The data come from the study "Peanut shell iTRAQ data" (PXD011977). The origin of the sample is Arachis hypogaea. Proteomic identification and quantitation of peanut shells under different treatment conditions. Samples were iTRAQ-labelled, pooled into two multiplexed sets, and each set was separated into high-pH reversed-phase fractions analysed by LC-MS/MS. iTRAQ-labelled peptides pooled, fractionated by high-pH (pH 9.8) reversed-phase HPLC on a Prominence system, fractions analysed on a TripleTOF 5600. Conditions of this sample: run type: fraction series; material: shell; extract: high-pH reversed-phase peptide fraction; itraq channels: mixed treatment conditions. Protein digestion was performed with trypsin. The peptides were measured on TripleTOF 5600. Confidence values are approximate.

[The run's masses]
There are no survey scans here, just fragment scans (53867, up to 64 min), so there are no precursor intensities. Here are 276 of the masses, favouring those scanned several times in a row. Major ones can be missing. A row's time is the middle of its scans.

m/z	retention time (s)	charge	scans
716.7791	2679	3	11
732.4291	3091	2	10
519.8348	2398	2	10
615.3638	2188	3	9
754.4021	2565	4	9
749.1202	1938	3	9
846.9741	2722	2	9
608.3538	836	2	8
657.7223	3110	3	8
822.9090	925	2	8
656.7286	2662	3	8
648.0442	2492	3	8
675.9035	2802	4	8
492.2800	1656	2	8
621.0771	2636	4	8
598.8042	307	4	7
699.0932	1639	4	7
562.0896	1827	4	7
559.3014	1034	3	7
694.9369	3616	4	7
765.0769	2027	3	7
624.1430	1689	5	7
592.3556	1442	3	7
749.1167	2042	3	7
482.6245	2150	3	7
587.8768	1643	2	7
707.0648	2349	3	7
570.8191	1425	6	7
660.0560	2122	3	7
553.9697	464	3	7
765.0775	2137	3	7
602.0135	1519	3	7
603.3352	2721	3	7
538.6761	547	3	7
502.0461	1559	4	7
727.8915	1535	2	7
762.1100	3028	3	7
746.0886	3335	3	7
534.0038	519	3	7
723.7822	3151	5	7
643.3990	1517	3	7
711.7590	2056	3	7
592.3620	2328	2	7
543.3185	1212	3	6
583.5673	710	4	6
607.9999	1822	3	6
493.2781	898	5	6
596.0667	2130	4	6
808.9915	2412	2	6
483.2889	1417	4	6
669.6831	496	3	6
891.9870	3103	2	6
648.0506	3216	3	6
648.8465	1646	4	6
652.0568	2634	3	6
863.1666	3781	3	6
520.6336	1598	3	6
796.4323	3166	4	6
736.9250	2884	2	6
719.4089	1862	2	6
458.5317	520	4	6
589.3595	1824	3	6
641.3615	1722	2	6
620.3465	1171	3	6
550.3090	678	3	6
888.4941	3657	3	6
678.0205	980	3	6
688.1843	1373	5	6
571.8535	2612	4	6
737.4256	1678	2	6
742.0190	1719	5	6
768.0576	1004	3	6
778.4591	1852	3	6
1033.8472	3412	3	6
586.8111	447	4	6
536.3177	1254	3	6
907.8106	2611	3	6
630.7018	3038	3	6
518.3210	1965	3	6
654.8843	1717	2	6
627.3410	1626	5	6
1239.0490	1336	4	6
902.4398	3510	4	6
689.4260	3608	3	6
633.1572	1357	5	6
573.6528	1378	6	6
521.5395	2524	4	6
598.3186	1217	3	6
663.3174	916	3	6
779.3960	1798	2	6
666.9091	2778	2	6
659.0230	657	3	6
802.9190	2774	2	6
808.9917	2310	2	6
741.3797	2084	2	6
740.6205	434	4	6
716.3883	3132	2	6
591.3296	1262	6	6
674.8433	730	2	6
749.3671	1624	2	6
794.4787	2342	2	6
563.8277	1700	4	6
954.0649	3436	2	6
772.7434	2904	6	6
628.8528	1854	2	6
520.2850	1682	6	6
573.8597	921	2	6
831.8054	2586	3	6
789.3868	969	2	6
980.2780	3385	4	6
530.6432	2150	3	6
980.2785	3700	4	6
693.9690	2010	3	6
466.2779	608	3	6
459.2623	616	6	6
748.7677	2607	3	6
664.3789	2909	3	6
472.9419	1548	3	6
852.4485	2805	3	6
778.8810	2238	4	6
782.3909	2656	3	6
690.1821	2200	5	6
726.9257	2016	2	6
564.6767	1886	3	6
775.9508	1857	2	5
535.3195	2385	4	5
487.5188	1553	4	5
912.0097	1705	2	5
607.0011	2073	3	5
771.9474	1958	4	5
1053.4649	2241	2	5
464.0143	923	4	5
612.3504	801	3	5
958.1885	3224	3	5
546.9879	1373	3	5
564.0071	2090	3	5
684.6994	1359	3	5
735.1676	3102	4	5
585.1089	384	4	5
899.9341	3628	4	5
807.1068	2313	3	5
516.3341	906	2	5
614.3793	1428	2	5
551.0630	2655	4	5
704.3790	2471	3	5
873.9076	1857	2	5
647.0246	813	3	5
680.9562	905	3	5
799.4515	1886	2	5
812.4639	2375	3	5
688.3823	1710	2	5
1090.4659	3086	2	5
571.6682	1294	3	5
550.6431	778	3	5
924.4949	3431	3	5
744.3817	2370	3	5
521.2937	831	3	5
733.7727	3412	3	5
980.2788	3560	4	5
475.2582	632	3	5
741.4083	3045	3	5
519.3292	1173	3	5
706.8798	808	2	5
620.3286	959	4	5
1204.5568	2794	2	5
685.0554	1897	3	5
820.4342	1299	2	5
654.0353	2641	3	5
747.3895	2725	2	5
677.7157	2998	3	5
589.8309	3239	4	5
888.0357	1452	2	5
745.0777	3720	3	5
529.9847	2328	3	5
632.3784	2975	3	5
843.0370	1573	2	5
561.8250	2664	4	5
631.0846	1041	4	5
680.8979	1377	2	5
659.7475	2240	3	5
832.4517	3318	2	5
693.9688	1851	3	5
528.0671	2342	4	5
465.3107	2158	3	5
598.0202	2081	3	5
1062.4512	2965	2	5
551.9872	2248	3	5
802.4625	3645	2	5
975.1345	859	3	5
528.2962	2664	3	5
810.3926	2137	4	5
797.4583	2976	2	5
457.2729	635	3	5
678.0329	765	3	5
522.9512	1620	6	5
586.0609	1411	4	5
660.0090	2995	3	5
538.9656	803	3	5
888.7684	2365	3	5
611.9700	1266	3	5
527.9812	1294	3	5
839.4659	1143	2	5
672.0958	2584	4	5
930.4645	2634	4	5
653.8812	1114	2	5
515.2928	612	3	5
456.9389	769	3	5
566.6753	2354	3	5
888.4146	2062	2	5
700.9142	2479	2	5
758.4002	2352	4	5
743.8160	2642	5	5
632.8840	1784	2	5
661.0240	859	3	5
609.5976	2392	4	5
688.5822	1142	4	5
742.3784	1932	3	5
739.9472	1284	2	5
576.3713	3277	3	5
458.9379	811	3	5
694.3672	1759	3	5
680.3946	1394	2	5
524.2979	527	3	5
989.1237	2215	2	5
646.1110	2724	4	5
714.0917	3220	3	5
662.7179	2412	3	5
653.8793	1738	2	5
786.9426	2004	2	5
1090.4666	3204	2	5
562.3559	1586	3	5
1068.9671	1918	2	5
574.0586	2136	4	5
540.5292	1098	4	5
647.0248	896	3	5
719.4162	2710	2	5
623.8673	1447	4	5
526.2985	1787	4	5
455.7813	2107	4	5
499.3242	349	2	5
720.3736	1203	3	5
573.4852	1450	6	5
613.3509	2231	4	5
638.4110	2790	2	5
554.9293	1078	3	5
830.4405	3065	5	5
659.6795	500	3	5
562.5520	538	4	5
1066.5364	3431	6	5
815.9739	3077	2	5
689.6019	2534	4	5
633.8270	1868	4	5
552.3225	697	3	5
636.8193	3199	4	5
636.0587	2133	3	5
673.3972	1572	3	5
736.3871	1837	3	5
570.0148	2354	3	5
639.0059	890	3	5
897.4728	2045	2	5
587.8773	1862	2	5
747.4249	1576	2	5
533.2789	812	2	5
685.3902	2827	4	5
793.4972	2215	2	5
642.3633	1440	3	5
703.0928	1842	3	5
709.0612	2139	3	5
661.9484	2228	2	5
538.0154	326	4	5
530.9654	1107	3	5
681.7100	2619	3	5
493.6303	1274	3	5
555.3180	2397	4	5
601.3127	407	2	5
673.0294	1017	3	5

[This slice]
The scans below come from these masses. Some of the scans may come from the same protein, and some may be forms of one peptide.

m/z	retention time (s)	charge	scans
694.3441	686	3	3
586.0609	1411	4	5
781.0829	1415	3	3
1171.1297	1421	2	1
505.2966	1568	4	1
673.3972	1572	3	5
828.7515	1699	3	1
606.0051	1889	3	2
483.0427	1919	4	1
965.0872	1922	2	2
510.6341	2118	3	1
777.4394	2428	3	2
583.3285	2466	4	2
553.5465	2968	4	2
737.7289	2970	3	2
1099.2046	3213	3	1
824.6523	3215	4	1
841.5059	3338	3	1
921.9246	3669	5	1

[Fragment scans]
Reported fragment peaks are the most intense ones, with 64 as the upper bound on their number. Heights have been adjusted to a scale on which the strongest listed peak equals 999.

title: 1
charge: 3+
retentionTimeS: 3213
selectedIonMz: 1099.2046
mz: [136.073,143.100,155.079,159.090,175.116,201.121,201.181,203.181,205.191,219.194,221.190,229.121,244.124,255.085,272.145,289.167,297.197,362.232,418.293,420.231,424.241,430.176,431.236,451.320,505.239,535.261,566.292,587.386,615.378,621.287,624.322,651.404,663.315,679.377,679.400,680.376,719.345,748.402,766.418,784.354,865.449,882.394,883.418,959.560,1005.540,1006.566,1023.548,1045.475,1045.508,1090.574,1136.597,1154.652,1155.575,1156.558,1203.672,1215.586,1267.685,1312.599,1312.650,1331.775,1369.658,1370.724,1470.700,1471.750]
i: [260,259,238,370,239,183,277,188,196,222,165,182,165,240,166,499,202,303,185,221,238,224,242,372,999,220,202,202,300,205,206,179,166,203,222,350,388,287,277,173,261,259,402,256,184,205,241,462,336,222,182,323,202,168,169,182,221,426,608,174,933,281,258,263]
ID: [+304.2054]-GM[+15.9949]GLSVGTMIAGWDETGPGLYYVDSEGGR, probability 99%
Protein: Proteasome subunit beta (Ahy_B10g102121, A0A444X199)
Marked peaks: 136.073 -> Y immonium; 159.090 -> W immonium; 175.116 -> y1; 289.167 -> y3; 362.232 -> b1; 430.176 -> AGWD internal; 505.239 -> y5; 566.292 -> b3; 615.378 -> b4-CH4SO; 679.377 -> b4; 719.345 -> y7; 748.402 -> b5-H2O; 766.418 -> b5; 882.394 -> y8; 1005.540 -> b8-H2O; 1023.548 -> b8; 1045.475 -> y9; 1136.597 -> b9-H2O; 1203.672 -> b10-CH4SO; 1215.586 -> y11; 1267.685 -> b10; 1312.599 -> y12; 1369.658 -> y13; 1470.700 -> y14

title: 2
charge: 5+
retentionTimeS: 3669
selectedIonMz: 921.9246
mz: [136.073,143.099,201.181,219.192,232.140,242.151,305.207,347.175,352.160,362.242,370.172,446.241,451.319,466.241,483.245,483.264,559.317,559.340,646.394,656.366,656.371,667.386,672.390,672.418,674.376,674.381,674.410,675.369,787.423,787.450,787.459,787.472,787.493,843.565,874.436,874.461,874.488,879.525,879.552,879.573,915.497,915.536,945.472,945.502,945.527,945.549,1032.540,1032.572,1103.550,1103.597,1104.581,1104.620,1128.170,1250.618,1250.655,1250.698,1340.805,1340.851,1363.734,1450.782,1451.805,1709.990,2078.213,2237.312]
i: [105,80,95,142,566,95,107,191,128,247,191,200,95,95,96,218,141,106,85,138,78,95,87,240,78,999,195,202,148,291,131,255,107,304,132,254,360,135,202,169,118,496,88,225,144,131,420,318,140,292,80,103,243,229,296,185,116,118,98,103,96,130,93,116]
ID: [+304.2054]-GPSQIQPSILK[+304.2054]PDITAPGTNILAAYSLFASASDILVDGR, probability 90%
Protein: Subtilisin-like protease (Ahy_A04g017838, A0A445DC98)
Marked peaks: 136.073 -> Y immonium; 232.140 -> y2; 370.172 -> PGTN internal; 446.241 -> y4; 559.317 -> y5; 656.366 -> b4-H2O; 674.376 -> b4; 787.423 -> y7; 787.459 -> b5; 843.565 -> PSILK[+304.2054] internal; 874.461 -> y8; 879.552 -> b11 2+; 915.536 -> b6; 945.502 -> y9; 1032.540 -> y10; 1103.550 -> y11; 1128.170 -> b16 2+; 1250.655 -> y12; 1363.734 -> y13; 1450.782 -> y14; 2237.312 -> b16-H2O

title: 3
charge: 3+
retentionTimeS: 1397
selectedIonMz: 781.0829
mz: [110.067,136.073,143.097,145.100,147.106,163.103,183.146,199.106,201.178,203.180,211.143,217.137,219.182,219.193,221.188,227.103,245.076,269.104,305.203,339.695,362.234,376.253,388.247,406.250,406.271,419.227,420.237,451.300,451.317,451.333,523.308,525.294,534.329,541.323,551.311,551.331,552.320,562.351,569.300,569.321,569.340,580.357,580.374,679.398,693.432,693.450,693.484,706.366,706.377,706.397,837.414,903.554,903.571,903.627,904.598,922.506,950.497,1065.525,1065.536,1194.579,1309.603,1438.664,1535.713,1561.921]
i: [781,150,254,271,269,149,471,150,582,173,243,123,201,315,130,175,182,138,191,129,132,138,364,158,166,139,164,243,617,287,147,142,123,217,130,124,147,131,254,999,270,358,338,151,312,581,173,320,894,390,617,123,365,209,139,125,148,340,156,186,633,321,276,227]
ID: [+304.2054]-TYHMIDEDEPILEK[+304.2054], probability 90%; or [+304.2054]-TYHMIEDDEPILEK[+304.2054], probability 10%
Protein: Nucleosome assembly protein (Ahy_A01g001634, A0A445EPA3)
Marked peaks (top candidate): 136.073 -> Y immonium; 451.317 -> y1; 541.323 -> a2; 551.311 -> b2-H2O; 562.351 -> y2-H2O; 569.321 -> b2; 580.357 -> y2; 693.450 -> y3; 706.377 -> b3; 837.414 -> b4; 903.571 -> y5; 922.506 -> a5; 950.497 -> b5; 1065.536 -> b6; 1194.579 -> b7; 1309.603 -> b8; 1438.664 -> b9; 1535.713 -> b10

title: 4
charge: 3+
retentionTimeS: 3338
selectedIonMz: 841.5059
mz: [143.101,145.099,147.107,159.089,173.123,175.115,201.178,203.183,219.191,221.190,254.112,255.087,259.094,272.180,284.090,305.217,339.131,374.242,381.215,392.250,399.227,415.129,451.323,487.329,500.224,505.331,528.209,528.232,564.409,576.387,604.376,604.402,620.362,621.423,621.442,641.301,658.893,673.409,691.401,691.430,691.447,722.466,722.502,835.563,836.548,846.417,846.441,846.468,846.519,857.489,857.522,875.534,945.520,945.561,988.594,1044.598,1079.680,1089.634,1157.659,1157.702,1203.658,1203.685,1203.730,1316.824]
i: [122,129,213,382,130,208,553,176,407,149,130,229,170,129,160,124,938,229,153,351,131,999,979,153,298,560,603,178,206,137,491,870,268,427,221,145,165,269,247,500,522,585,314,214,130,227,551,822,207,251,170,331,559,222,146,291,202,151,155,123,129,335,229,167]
ID: [+304.2054]-SLVSPSITNIQGWLTGLK[+304.2054], probability 99%
Protein: Nicalin (Ahy_B03g068667, A0A445AAF9)
Marked peaks: 159.089 -> W immonium; 392.250 -> b1; 399.227 -> PSIT internal; 451.323 -> y1; 505.331 -> b2; 564.409 -> y2; 604.402 -> b3; 621.423 -> y3; 673.409 -> b4-H2O; 691.430 -> b4; 722.466 -> y4; 835.563 -> y5; 857.489 -> b6-H2O; 988.594 -> b7; 1089.634 -> b8; 1203.685 -> b9

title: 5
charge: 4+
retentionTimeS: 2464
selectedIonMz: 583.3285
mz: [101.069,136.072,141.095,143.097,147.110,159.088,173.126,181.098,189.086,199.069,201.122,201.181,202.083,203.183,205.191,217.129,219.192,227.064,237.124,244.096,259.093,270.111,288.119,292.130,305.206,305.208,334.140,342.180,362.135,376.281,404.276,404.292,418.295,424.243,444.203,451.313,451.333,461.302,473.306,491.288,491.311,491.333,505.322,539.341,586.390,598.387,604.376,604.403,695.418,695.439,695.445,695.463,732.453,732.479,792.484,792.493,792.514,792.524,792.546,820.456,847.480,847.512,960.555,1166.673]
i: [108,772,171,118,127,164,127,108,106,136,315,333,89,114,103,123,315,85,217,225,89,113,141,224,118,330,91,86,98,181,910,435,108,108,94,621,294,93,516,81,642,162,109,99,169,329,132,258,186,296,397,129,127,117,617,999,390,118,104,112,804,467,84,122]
ID: [+304.2054]-VSLQDLADTYQPPFK[+304.2054], probability 99%
Protein: Fibronectin type III-like domain-containing protein (Ahy_A07g033557, A0A445C9U1)
Marked peaks: 288.119 -> ADT internal; 342.180 -> PPF internal; 376.281 -> a1; 404.276 -> b1; 451.313 -> y1; 473.306 -> b2-H2O; 491.311 -> b2; 586.390 -> b3-H2O; 598.387 -> y2; 604.403 -> b3; 695.439 -> y3; 732.453 -> b4; 792.493 -> y4; 847.480 -> b5; 960.555 -> b6; 1166.673 -> y7-H2O

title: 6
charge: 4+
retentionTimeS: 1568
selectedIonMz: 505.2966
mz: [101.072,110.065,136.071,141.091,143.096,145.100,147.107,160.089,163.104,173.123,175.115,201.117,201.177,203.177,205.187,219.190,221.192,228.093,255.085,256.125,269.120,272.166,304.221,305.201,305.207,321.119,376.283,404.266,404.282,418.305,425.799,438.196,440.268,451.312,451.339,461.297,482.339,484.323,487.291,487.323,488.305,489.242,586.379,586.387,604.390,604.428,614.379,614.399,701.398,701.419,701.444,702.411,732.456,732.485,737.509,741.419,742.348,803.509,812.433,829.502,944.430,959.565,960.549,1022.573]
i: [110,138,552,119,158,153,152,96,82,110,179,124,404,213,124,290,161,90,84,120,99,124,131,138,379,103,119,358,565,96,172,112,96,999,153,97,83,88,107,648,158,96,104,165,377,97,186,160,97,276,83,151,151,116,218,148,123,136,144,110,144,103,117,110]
ID: [+304.2054]-VTVQASSVIQSYK[+304.2054], probability 99%
Protein: Subtilisin-like protease (Ahy_A04g017838, A0A445DC98)
Marked peaks: 376.283 -> a1; 404.282 -> b1; 451.312 -> y1; 487.323 -> b2-H2O; 586.387 -> b3-H2O; 604.390 -> b3; 614.379 -> y2; 701.419 -> y3; 732.456 -> b4; 812.433 -> y4-NH3; 959.565 -> b7-H2O; 960.549 -> b7-NH3

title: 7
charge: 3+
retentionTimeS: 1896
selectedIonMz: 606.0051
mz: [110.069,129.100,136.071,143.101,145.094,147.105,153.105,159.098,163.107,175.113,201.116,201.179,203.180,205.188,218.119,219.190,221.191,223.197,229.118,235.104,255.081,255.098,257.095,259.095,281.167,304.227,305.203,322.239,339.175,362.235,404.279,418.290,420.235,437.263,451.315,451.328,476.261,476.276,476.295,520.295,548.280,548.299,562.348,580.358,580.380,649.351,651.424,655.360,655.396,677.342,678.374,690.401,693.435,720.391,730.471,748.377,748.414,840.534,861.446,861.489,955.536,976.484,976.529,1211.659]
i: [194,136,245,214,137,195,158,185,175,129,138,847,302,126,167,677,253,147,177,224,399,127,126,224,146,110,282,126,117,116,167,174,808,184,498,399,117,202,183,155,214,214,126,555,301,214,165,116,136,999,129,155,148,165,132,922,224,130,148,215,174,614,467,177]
ID: [+304.2054]-DQEAIN[+0.9840]FLEK[+304.2054], probability 99%
Protein: Proteasome subunit alpha type (Ahy_A01g004655, A0A445ANY1)
Marked peaks: 420.235 -> b1; 451.315 -> y1; 520.295 -> a2; 548.299 -> b2; 562.348 -> y2-H2O; 580.358 -> y2; 649.351 -> a3; 677.342 -> b3; 693.435 -> y3; 748.377 -> b4; 861.446 -> b5; 955.536 -> y5; 976.484 -> b6

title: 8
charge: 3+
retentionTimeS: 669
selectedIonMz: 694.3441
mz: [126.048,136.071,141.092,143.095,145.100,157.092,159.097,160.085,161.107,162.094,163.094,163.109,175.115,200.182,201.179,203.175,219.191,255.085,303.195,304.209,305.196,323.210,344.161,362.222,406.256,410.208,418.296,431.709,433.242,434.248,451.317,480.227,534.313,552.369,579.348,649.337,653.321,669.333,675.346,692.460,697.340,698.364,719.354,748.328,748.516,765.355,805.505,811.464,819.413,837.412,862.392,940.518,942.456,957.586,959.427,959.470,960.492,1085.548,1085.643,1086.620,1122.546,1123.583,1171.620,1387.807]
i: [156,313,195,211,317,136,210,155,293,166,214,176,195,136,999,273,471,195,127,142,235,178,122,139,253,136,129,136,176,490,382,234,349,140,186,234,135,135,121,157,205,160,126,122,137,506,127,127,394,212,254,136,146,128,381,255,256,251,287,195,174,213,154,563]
ID: [+304.2054]-TAGDTSVADPPPSFSGDR, probability 85%; or anything else, probability 15%
Protein: Plastid lipid-associated protein/fibrillin conserved domain-containing protein (Ahy_A09g043358, A0A445BI89)
Marked peaks: 175.115 -> y1; 406.256 -> b1; 431.709 -> y8 2+; 480.227 -> y9 2+; 534.313 -> b3; 649.337 -> b4; 748.328 -> y7-NH3; 765.355 -> y7; 819.413 -> b6-H2O; 837.412 -> b6; 862.392 -> y8; 1122.546 -> b9

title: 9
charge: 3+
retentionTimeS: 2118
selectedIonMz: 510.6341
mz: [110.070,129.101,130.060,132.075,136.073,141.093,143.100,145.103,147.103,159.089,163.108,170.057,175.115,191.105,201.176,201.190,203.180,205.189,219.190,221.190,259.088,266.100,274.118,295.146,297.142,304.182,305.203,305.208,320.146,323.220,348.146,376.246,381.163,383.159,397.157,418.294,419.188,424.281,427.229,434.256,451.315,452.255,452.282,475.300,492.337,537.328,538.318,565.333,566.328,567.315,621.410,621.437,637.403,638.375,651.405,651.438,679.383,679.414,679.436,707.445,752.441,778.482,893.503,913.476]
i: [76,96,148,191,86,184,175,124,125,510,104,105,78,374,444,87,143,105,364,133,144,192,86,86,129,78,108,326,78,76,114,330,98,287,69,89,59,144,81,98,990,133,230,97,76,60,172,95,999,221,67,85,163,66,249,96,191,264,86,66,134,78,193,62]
ID: [+304.2054]-FGGIVDWK[+304.2054], probability 85%; or anything else, probability 15%
Protein: Protein WEAK CHLOROPLAST MOVEMENT UNDER BLUE LIGHT 1 (Ahy_A08g037902, A0A445BS41)
Marked peaks: 451.315 -> y1; 452.282 -> b1; 566.328 -> b3; 637.403 -> y2; 679.414 -> b4; 752.441 -> y3; 778.482 -> b5; 893.503 -> b6

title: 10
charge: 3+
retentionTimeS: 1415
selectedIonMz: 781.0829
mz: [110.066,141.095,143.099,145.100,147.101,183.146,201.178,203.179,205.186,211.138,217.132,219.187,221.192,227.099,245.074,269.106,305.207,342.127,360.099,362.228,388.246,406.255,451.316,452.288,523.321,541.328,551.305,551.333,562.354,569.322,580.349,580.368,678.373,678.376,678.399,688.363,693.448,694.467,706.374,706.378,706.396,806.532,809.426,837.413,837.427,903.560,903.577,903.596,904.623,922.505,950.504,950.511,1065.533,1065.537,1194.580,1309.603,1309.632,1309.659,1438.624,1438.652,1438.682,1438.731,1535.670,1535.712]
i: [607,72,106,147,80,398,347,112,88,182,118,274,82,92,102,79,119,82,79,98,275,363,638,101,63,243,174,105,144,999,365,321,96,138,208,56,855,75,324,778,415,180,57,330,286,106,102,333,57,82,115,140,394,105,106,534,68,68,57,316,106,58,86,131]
Same precursor as scan 3 and at about the same time. The peaks in common include that scan's b7, b8, b9, b10, y1, y2, y3 and y5.
ID: [+304.2054]-TYHMIDEDEPILEK[+304.2054], probability 95%
Protein: Nucleosome assembly protein (Ahy_A01g001634, A0A445EPA3)
Marked peaks: 269.106 -> HM internal; 342.127 -> DEP internal; 406.255 -> b1; 451.316 -> y1; 452.288 -> y5 2+; 541.328 -> a2; 551.305 -> b2-H2O; 562.354 -> y2-H2O; 569.322 -> b2; 580.368 -> y2; 678.399 -> a3; 688.363 -> b3-H2O; 693.448 -> y3; 706.378 -> b3; 806.532 -> y4; 809.426 -> y11-H2O 2+; 837.427 -> b4; 903.577 -> y5; 950.504 -> b5; 1065.533 -> b6; 1194.580 -> b7; 1309.603 -> b8; 1438.652 -> b9; 1535.712 -> b10

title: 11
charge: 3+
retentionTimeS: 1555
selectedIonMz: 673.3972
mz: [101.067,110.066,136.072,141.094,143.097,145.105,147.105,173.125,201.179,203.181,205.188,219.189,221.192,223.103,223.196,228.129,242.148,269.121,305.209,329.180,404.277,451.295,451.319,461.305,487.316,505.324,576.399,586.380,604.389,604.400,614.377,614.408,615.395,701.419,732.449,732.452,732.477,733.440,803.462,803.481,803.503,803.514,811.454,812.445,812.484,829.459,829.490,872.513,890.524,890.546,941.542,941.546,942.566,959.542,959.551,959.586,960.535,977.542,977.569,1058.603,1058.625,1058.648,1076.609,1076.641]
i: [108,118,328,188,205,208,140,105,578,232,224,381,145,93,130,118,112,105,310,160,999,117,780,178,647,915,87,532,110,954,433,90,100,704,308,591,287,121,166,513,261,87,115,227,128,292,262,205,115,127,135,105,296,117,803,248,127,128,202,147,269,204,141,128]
The same neutral mass as scan 6, at another charge and at about the same time. Recurring here: that scan's b1, b3, b4, y1, y2 and y3.
ID: [+304.2054]-VTVQASSVIQSYK[+304.2054], probability 99%
Protein: Subtilisin-like protease (Ahy_A04g017838, A0A445DC98)
Marked peaks: 242.148 -> IQ internal; 329.180 -> TVQ internal; 404.277 -> b1; 451.319 -> y1; 487.316 -> b2-H2O; 505.324 -> b2; 576.399 -> a3; 586.380 -> b3-H2O; 604.400 -> b3; 614.377 -> y2; 701.419 -> y3; 732.452 -> b4; 803.503 -> b5; 811.454 -> y4-H2O; 812.445 -> y4-NH3; 829.459 -> y4; 872.513 -> b6-H2O; 890.524 -> b6; 942.566 -> y5; 959.542 -> b7-H2O; 960.535 -> b7-NH3; 977.569 -> b7; 1058.625 -> b8-H2O; 1076.609 -> b8

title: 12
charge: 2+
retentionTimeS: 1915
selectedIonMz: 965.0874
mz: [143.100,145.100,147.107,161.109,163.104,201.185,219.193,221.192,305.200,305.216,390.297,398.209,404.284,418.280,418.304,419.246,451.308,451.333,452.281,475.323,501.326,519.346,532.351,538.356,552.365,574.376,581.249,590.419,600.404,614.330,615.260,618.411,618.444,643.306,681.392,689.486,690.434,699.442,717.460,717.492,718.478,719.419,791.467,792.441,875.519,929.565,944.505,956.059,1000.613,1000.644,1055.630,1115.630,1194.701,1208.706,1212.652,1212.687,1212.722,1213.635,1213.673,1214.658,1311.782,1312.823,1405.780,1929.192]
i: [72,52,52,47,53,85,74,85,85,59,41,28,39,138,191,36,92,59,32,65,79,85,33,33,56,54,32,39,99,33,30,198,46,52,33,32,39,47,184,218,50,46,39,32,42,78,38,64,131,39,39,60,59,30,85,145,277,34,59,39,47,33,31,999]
ID: [+304.2054]-ITVVPN[+0.9840]SLTFTK[+304.2054], probability 99%
Protein: Subtilisin-like protease (Ahy_A04g017838, A0A445DC98)
Marked peaks: 305.216 -> cleaved tag; 390.297 -> a1; 418.304 -> b1; 501.326 -> b2-H2O; 519.346 -> b2; 552.365 -> y2; 590.419 -> a3; 600.404 -> b3-H2O; 618.411 -> b3; 689.486 -> a4; 699.442 -> y3; 717.492 -> b4; 929.565 -> b6; 956.059 -> prec-H2O 2+; 1000.613 -> y6; 1115.630 -> y7; 1212.687 -> y8; 1212.722 -> b9-H2O

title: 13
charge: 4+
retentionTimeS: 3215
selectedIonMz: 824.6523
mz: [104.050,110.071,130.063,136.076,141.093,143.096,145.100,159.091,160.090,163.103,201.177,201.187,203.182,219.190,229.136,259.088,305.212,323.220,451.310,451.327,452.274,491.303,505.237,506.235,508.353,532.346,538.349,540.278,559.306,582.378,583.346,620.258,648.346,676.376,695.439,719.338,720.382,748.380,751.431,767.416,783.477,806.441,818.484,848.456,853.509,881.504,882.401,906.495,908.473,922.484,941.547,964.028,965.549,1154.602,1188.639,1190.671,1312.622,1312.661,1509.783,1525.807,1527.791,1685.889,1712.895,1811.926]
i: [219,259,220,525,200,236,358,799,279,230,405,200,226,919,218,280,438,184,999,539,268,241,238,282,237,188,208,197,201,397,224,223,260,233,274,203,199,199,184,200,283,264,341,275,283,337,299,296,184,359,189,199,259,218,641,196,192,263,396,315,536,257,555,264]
The same neutral mass as scan 1, in a different charge state and at about the same time. A modification may sit on another residue here, which would move the fragments between the two sites. Shared peaks include scan 1's y5, y7, y8 and y12.
ID: [+304.2054]-GMGLSVGTM[+15.9949]IAGWDETGPGLYYVDSEGGR, probability 50%; or [+304.2054]-GM[+15.9949]GLSVGTMIAGWDETGPGLYYVDSEGGR, probability 40%
Protein: Proteasome subunit beta (Ahy_B10g102121, A0A444X199)
Marked peaks (top candidate): 136.076 -> Y immonium; 159.091 -> W immonium; 305.212 -> cleaved tag; 505.237 -> y5; 620.258 -> y6; 719.338 -> y7; 882.401 -> y8; 906.495 -> b7; 1154.602 -> b9; 1312.622 -> y12

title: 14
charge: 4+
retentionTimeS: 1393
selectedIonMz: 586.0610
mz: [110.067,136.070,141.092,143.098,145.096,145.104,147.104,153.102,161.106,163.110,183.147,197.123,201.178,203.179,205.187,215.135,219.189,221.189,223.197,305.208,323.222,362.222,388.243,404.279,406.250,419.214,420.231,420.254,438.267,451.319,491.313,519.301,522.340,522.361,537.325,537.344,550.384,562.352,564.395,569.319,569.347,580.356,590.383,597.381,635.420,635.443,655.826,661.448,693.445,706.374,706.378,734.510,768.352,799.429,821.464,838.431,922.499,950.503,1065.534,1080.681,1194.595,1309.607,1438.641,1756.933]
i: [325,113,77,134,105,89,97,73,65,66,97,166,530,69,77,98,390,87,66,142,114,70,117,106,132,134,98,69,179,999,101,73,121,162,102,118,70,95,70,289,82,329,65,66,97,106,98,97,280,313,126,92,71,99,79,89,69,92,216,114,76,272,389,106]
The same neutral mass as scan 3, at another charge and at about the same time. The peaks in common include scan 3's b5, b6, b7, b8, b9, y1, y2 and y3.
ID: [+304.2054]-TYHMIDEDEPILEK[+304.2054], probability 95%; or [+304.2054]-TYHMIEDDEPILEK[+304.2054], probability 5%
Protein: Nucleosome assembly protein (Ahy_A01g001634, A0A445EPA3)
Marked peaks (top candidate): 419.214 -> b4 2+; 451.319 -> y1; 562.352 -> y2-H2O; 569.319 -> b2; 580.356 -> y2; 693.445 -> y3; 706.378 -> b3; 768.352 -> b10 2+; 950.503 -> b5; 1065.534 -> b6; 1194.595 -> b7; 1309.607 -> b8; 1438.641 -> b9

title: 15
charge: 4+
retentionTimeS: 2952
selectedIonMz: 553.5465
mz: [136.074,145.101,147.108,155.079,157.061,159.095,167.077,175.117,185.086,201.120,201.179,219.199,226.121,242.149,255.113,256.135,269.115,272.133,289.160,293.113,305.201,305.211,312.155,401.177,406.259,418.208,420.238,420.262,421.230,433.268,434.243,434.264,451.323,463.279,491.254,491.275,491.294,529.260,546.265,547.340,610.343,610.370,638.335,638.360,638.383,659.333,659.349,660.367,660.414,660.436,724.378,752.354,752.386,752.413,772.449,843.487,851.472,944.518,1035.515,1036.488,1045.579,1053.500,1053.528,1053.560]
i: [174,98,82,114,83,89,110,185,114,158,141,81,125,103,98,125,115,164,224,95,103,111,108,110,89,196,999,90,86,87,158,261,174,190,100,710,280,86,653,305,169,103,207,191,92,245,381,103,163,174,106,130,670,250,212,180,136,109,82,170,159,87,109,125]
ID: [+304.2054]-DAFNVSDLTTALIQENR, probability 99%
Protein: Nucleosome assembly protein (Ahy_A01g001634, A0A445EPA3)
Marked peaks: 175.117 -> y1; 242.149 -> IQ internal; 272.133 -> y2-NH3; 289.160 -> y2; 305.211 -> cleaved tag; 401.177 -> y3-NH3; 418.208 -> y3; 420.238 -> b1; 463.279 -> a2; 491.275 -> b2; 546.265 -> y4; 610.343 -> a3; 638.335 -> b3; 659.349 -> y5; 752.386 -> b4; 851.472 -> b5; 944.518 -> y8; 1035.515 -> b7-H2O; 1036.488 -> b7-NH3; 1045.579 -> y9; 1053.528 -> b7

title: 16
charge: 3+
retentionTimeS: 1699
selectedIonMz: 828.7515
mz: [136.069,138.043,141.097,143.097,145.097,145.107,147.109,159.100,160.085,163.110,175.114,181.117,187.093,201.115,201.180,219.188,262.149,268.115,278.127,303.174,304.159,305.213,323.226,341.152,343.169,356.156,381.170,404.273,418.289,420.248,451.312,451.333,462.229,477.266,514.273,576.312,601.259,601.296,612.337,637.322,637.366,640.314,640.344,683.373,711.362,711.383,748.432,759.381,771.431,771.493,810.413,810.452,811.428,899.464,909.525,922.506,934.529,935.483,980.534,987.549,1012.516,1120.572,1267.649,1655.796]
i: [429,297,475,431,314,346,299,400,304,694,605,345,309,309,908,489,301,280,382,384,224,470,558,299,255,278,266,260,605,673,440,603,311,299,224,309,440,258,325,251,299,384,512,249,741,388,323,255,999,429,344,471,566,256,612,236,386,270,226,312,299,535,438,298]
ID: [+304.2054]-DGYAVVADDGPGEYPVIAESR, probability 90%
Protein: Molybdopterin biosynthesis protein CNX1 (Ahy_A07g031584, A0A445C4E8)
Marked peaks: 187.093 -> y3-H2O 2+; 262.149 -> y2; 305.213 -> cleaved tag; 462.229 -> y4; 477.266 -> b2; 612.337 -> a3; 640.314 -> b3; 711.362 -> b4; 771.431 -> y7; 980.534 -> b7; 1120.572 -> y10

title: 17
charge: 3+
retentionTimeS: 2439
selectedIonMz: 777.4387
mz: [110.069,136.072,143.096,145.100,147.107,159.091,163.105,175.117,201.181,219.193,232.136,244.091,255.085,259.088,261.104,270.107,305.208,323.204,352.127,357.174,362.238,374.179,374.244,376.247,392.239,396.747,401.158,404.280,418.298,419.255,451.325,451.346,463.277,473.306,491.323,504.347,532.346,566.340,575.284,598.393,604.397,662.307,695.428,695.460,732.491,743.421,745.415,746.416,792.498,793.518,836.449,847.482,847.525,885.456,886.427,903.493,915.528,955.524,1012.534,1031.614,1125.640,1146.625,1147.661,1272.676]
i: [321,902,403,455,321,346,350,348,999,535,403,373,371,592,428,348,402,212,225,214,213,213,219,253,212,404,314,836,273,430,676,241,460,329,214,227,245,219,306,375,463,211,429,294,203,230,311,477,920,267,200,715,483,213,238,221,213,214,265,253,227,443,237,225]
The same neutral mass as scan 5, at another charge and at about the same time. The peaks in common include that scan's b1, b2, b3, b5, y2, y3 and y4.
ID: [+304.2054]-VSLQDLADTYQPPFK[+304.2054], probability 99%
Protein: Fibronectin type III-like domain-containing protein (Ahy_A07g033557, A0A445C9U1)
Marked peaks: 357.174 -> LQD internal; 396.747 -> y4 2+; 404.280 -> b1; 451.325 -> y1; 473.306 -> b2-H2O; 491.323 -> b2; 598.393 -> y2; 604.397 -> b3; 695.428 -> y3; 792.498 -> y4; 847.482 -> b5; 1031.614 -> b7; 1146.625 -> b8

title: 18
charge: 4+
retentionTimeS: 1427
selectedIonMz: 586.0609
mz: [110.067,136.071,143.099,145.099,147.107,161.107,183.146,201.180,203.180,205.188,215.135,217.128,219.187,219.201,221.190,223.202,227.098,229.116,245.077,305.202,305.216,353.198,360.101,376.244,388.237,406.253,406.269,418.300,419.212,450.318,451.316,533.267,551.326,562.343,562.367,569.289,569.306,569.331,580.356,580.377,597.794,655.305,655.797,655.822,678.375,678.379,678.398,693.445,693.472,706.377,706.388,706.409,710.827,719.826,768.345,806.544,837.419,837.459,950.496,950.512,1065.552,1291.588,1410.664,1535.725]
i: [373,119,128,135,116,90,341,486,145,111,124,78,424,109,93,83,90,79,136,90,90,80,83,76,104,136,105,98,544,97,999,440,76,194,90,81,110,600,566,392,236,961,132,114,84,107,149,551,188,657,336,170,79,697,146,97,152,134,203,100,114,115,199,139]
The same precursor as scan 14. Shared peaks include that scan's b3, b4 2+, b5, b6, b10 2+, y1, y2 and y3.
ID: [+304.2054]-TYHMIDEDEPILEK[+304.2054], probability 98%
Protein: Nucleosome assembly protein (Ahy_A01g001634, A0A445EPA3)
Marked peaks: 229.116 -> ID internal; 245.077 -> DE internal; 360.101 -> DED internal; 406.253 -> b1; 419.212 -> b4 2+; 451.316 -> y1; 533.267 -> b6 2+; 562.343 -> y2-H2O; 569.331 -> b2; 580.356 -> y2; 597.794 -> b7 2+; 655.305 -> b8 2+; 678.379 -> a3; 693.445 -> y3; 706.388 -> b3; 710.827 -> b9-H2O 2+; 719.826 -> b9 2+; 768.345 -> b10 2+; 806.544 -> y4; 837.419 -> b4; 950.512 -> b5; 1065.552 -> b6; 1291.588 -> b8-H2O; 1535.725 -> b10

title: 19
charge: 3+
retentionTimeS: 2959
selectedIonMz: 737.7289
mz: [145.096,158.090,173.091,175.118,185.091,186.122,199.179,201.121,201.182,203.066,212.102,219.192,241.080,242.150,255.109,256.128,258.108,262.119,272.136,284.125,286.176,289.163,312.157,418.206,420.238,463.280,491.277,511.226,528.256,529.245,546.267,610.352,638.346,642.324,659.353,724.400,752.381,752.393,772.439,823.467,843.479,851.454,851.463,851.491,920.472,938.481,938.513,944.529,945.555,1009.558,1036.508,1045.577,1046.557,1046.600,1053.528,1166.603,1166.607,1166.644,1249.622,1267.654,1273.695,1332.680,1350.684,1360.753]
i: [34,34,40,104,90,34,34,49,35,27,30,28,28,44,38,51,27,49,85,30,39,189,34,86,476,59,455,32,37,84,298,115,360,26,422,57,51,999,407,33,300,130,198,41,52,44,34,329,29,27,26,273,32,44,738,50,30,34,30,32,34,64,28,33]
Same neutral mass as scan 15, in a different charge state and at about the same time. Recurring here: scan 15's b7, y1, y2, y3, y4, y5, y8 and y9.
ID: [+304.2054]-DAFNVSDLTTALIQENR, probability 99%
Protein: Nucleosome assembly protein (Ahy_A01g001634, A0A445EPA3)
Marked peaks: 145.096 -> TA-CO internal; 158.090 -> y1-NH3; 173.091 -> TA internal; 175.118 -> y1; 203.066 -> SD internal; 242.150 -> IQ internal; 258.108 -> QE internal; 262.119 -> FN internal; 272.136 -> y2-NH3; 286.176 -> TAL internal; 289.163 -> y2; 418.206 -> y3; 420.238 -> b1; 463.280 -> a2; 491.277 -> b2; 528.256 -> y4-H2O; 529.245 -> y4-NH3; 546.267 -> y4; 610.352 -> a3; 638.346 -> b3; 642.324 -> y5-NH3; 659.353 -> y5; 724.400 -> a4; 752.393 -> b4; 772.439 -> y6; 823.467 -> a5; 843.479 -> y7; 851.454 -> b5; 920.472 -> b6-H2O; 938.481 -> b6; 944.529 -> y8; 1036.508 -> b7-NH3; 1045.577 -> y9; 1053.528 -> b7; 1166.603 -> b8; 1249.622 -> b9-H2O; 1267.654 -> b9; 1273.695 -> y11; 1350.684 -> b10-H2O

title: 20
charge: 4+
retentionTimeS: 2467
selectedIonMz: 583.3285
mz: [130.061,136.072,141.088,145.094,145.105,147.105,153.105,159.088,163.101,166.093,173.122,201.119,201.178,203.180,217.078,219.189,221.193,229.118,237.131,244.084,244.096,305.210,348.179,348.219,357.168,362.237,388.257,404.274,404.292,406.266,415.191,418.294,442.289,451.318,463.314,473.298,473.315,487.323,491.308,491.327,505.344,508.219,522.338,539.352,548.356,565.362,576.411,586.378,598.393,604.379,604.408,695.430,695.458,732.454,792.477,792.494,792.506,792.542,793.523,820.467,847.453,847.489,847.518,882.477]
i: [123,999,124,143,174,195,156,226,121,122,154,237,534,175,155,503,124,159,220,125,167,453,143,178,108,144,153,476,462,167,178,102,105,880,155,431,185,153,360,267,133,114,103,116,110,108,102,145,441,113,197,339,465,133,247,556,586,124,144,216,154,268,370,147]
The same precursor as scan 5 and at about the same time. Shared peaks include scan 5's b2, b3, b4, b5, y1, y2, y3 and y4.
ID: [+304.2054]-VSLQDLADTYQPPFK[+304.2054], probability 99%
Protein: Fibronectin type III-like domain-containing protein (Ahy_A07g033557, A0A445C9U1)
Marked peaks: 305.210 -> cleaved tag; 348.219 -> y3 2+; 404.274 -> b1; 451.318 -> y1; 463.314 -> a2; 473.298 -> b2-H2O; 491.308 -> b2; 576.411 -> a3; 586.378 -> b3-H2O; 598.393 -> y2; 604.408 -> b3; 695.430 -> y3; 732.454 -> b4; 792.494 -> y4; 847.489 -> b5

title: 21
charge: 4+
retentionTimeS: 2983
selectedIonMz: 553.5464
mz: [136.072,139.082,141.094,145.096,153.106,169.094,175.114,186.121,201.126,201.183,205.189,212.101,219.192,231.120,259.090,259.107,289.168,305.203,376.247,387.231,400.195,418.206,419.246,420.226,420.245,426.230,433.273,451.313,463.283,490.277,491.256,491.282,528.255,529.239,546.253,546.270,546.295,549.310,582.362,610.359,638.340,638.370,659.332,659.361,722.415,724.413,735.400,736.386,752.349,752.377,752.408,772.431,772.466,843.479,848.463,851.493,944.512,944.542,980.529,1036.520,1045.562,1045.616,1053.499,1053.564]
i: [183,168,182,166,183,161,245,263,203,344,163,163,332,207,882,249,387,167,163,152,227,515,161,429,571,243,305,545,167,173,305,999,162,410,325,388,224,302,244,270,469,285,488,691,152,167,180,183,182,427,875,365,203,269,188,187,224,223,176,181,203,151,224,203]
The same precursor as scan 15. Shared peaks include that scan's b1, b2, b3, b4, y3, y4, y8 and y9.
ID: [+304.2054]-DAFNVSDLTTALIQENR, probability 99%
Protein: Nucleosome assembly protein (Ahy_A01g001634, A0A445EPA3)
Marked peaks: 400.195 -> y3-H2O; 418.206 -> y3; 420.245 -> b1; 463.283 -> a2; 491.282 -> b2; 528.255 -> y4-H2O; 529.239 -> y4-NH3; 546.270 -> y4; 610.359 -> a3; 638.340 -> b3; 752.377 -> b4; 772.431 -> y6; 843.479 -> y7; 944.512 -> y8; 1045.562 -> y9; 1053.499 -> b7

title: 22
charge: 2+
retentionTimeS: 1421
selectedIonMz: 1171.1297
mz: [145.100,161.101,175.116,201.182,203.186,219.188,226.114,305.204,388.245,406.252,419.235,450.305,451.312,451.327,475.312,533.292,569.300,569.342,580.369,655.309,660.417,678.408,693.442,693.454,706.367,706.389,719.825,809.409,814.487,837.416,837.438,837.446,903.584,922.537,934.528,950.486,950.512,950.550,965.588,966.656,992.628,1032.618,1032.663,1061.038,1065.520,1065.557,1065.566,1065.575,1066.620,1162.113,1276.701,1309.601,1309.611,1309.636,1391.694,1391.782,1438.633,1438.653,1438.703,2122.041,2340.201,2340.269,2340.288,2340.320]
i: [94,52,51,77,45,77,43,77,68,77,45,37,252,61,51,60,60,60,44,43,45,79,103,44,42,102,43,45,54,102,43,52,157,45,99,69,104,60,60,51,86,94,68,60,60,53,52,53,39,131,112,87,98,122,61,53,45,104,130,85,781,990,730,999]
The same neutral mass as scan 3, at another charge and at about the same time. Shared peaks include scan 3's b5, b6, b8, b9, y1, y2, y3 and y5.
ID: [+304.2054]-TYHMIDEDEPILEK[+304.2054], probability 98%
Protein: Nucleosome assembly protein (Ahy_A01g001634, A0A445EPA3)
Marked peaks: 451.312 -> y1; 580.369 -> y2; 655.309 -> b8 2+; 693.442 -> y3; 706.389 -> b3; 719.825 -> b9 2+; 809.409 -> y11-H2O 2+; 837.416 -> b4; 903.584 -> y5; 950.512 -> b5; 1032.618 -> y6; 1065.520 -> b6; 1162.113 -> prec-H2O 2+; 1276.701 -> y8; 1309.601 -> b8; 1391.694 -> y9; 1438.653 -> b9

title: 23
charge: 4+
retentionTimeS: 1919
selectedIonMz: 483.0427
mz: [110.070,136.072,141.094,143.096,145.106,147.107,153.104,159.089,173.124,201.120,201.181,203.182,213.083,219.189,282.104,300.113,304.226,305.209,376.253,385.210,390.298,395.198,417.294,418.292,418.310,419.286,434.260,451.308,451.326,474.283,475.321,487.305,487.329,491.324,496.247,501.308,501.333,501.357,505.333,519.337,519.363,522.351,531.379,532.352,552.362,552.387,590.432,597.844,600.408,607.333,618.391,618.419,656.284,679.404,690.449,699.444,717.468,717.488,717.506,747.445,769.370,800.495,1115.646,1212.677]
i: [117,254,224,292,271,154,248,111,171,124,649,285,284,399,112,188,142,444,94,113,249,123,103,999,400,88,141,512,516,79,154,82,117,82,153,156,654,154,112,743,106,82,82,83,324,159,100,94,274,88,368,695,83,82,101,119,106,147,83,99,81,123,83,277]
The same neutral mass as scan 12, in a different charge state and at about the same time. The peaks in common include scan 12's b2, b3, b4, y2, y3, y7 and y8.
ID: [+304.2054]-ITVVPN[+0.9840]SLTFTK[+304.2054], probability 80%; or [+304.2054]-ITVVPNSLTFTK[+304.2054] at M+1, probability 10%
Protein: Subtilisin-like protease (Ahy_A04g017838, A0A445DC98)
Marked peaks (top candidate): 390.298 -> a1; 418.292 -> b1; 451.326 -> y1; 501.333 -> b2-H2O; 519.337 -> b2; 552.362 -> y2; 590.432 -> a3; 597.844 -> y8-H2O 2+; 600.408 -> b3-H2O; 618.419 -> b3; 699.444 -> y3; 717.488 -> b4; 747.445 -> y11-H2O 2+; 800.495 -> y4; 1115.646 -> y7; 1212.677 -> y8

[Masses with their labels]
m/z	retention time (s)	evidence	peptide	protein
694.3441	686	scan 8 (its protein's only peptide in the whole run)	[+304.2054]-TAGDTSVADPPPSFSGDR	Plastid lipid-associated protein/fibrillin conserved domain-containing protein (A0A445BI89) (rests on one peptide)
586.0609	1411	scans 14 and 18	[+304.2054]-TYHMIDEDEPILEK[+304.2054]	Nucleosome assembly protein (A0A445EPA3)
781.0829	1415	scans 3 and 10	[+304.2054]-TYHMIDEDEPILEK[+304.2054]	Nucleosome assembly protein (A0A445EPA3)
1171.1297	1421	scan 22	[+304.2054]-TYHMIDEDEPILEK[+304.2054]	Nucleosome assembly protein (A0A445EPA3)
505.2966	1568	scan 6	[+304.2054]-VTVQASSVIQSYK[+304.2054]	Subtilisin-like protease (A0A445DC98)
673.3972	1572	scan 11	[+304.2054]-VTVQASSVIQSYK[+304.2054]	Subtilisin-like protease (A0A445DC98)
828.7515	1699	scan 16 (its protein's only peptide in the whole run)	[+304.2054]-DGYAVVADDGPGEYPVIAESR	Molybdopterin biosynthesis protein CNX1 (A0A445C4E8) (rests on one peptide)
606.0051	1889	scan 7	[+304.2054]-DQEAIN[+0.9840]FLEK[+304.2054]	Proteasome subunit alpha type (A0A445ANY1)
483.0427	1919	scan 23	[+304.2054]-ITVVPN[+0.9840]SLTFTK[+304.2054] (uncertain)	Subtilisin-like protease (A0A445DC98)
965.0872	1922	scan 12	[+304.2054]-ITVVPN[+0.9840]SLTFTK[+304.2054]	Subtilisin-like protease (A0A445DC98)
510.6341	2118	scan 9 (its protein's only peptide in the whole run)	[+304.2054]-FGGIVDWK[+304.2054]	Protein WEAK CHLOROPLAST MOVEMENT UNDER BLUE LIGHT 1 (A0A445BS41) (rests on one peptide)
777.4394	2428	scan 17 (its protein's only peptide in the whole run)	[+304.2054]-VSLQDLADTYQPPFK[+304.2054]	Fibronectin type III-like domain-containing protein (A0A445C9U1) (rests on one peptide)
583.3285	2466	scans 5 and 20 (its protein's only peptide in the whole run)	[+304.2054]-VSLQDLADTYQPPFK[+304.2054]	Fibronectin type III-like domain-containing protein (A0A445C9U1) (rests on one peptide)
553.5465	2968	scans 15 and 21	[+304.2054]-DAFNVSDLTTALIQENR	Nucleosome assembly protein (A0A445EPA3)
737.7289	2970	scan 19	[+304.2054]-DAFNVSDLTTALIQENR	Nucleosome assembly protein (A0A445EPA3)
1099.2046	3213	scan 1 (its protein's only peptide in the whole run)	[+304.2054]-GM[+15.9949]GLSVGTMIAGWDETGPGLYYVDSEGGR	Proteasome subunit beta (A0A444X199) (rests on one peptide)
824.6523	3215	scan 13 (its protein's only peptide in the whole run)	[+304.2054]-GMGLSVGTM[+15.9949]IAGWDETGPGLYYVDSEGGR (site uncertain)	Proteasome subunit beta (A0A444X199) (rests on one peptide)
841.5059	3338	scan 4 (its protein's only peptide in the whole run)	[+304.2054]-SLVSPSITNIQGWLTGLK[+304.2054]	Nicalin (A0A445AAF9) (rests on one peptide)
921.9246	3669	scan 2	[+304.2054]-GPSQIQPSILK[+304.2054]PDITAPGTNILAAYSLFASASDILVDGR	Subtilisin-like protease (A0A445DC98)

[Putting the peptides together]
- Scans 2, 6, 11, 12 and 23: 3 peptides of Subtilisin-like protease (Ahy_A04g017838, A0A445DC98). These scans cover residues 532-570, 738-749 and 758-770 of its 795 residues.
- Scans 3, 10, 14, 15, 18, 19, 21 and 22: 2 peptides of Nucleosome assembly protein (Ahy_A01g001634, A0A445EPA3). These scans cover residues 6-22 and 186-199 of its 357 residues.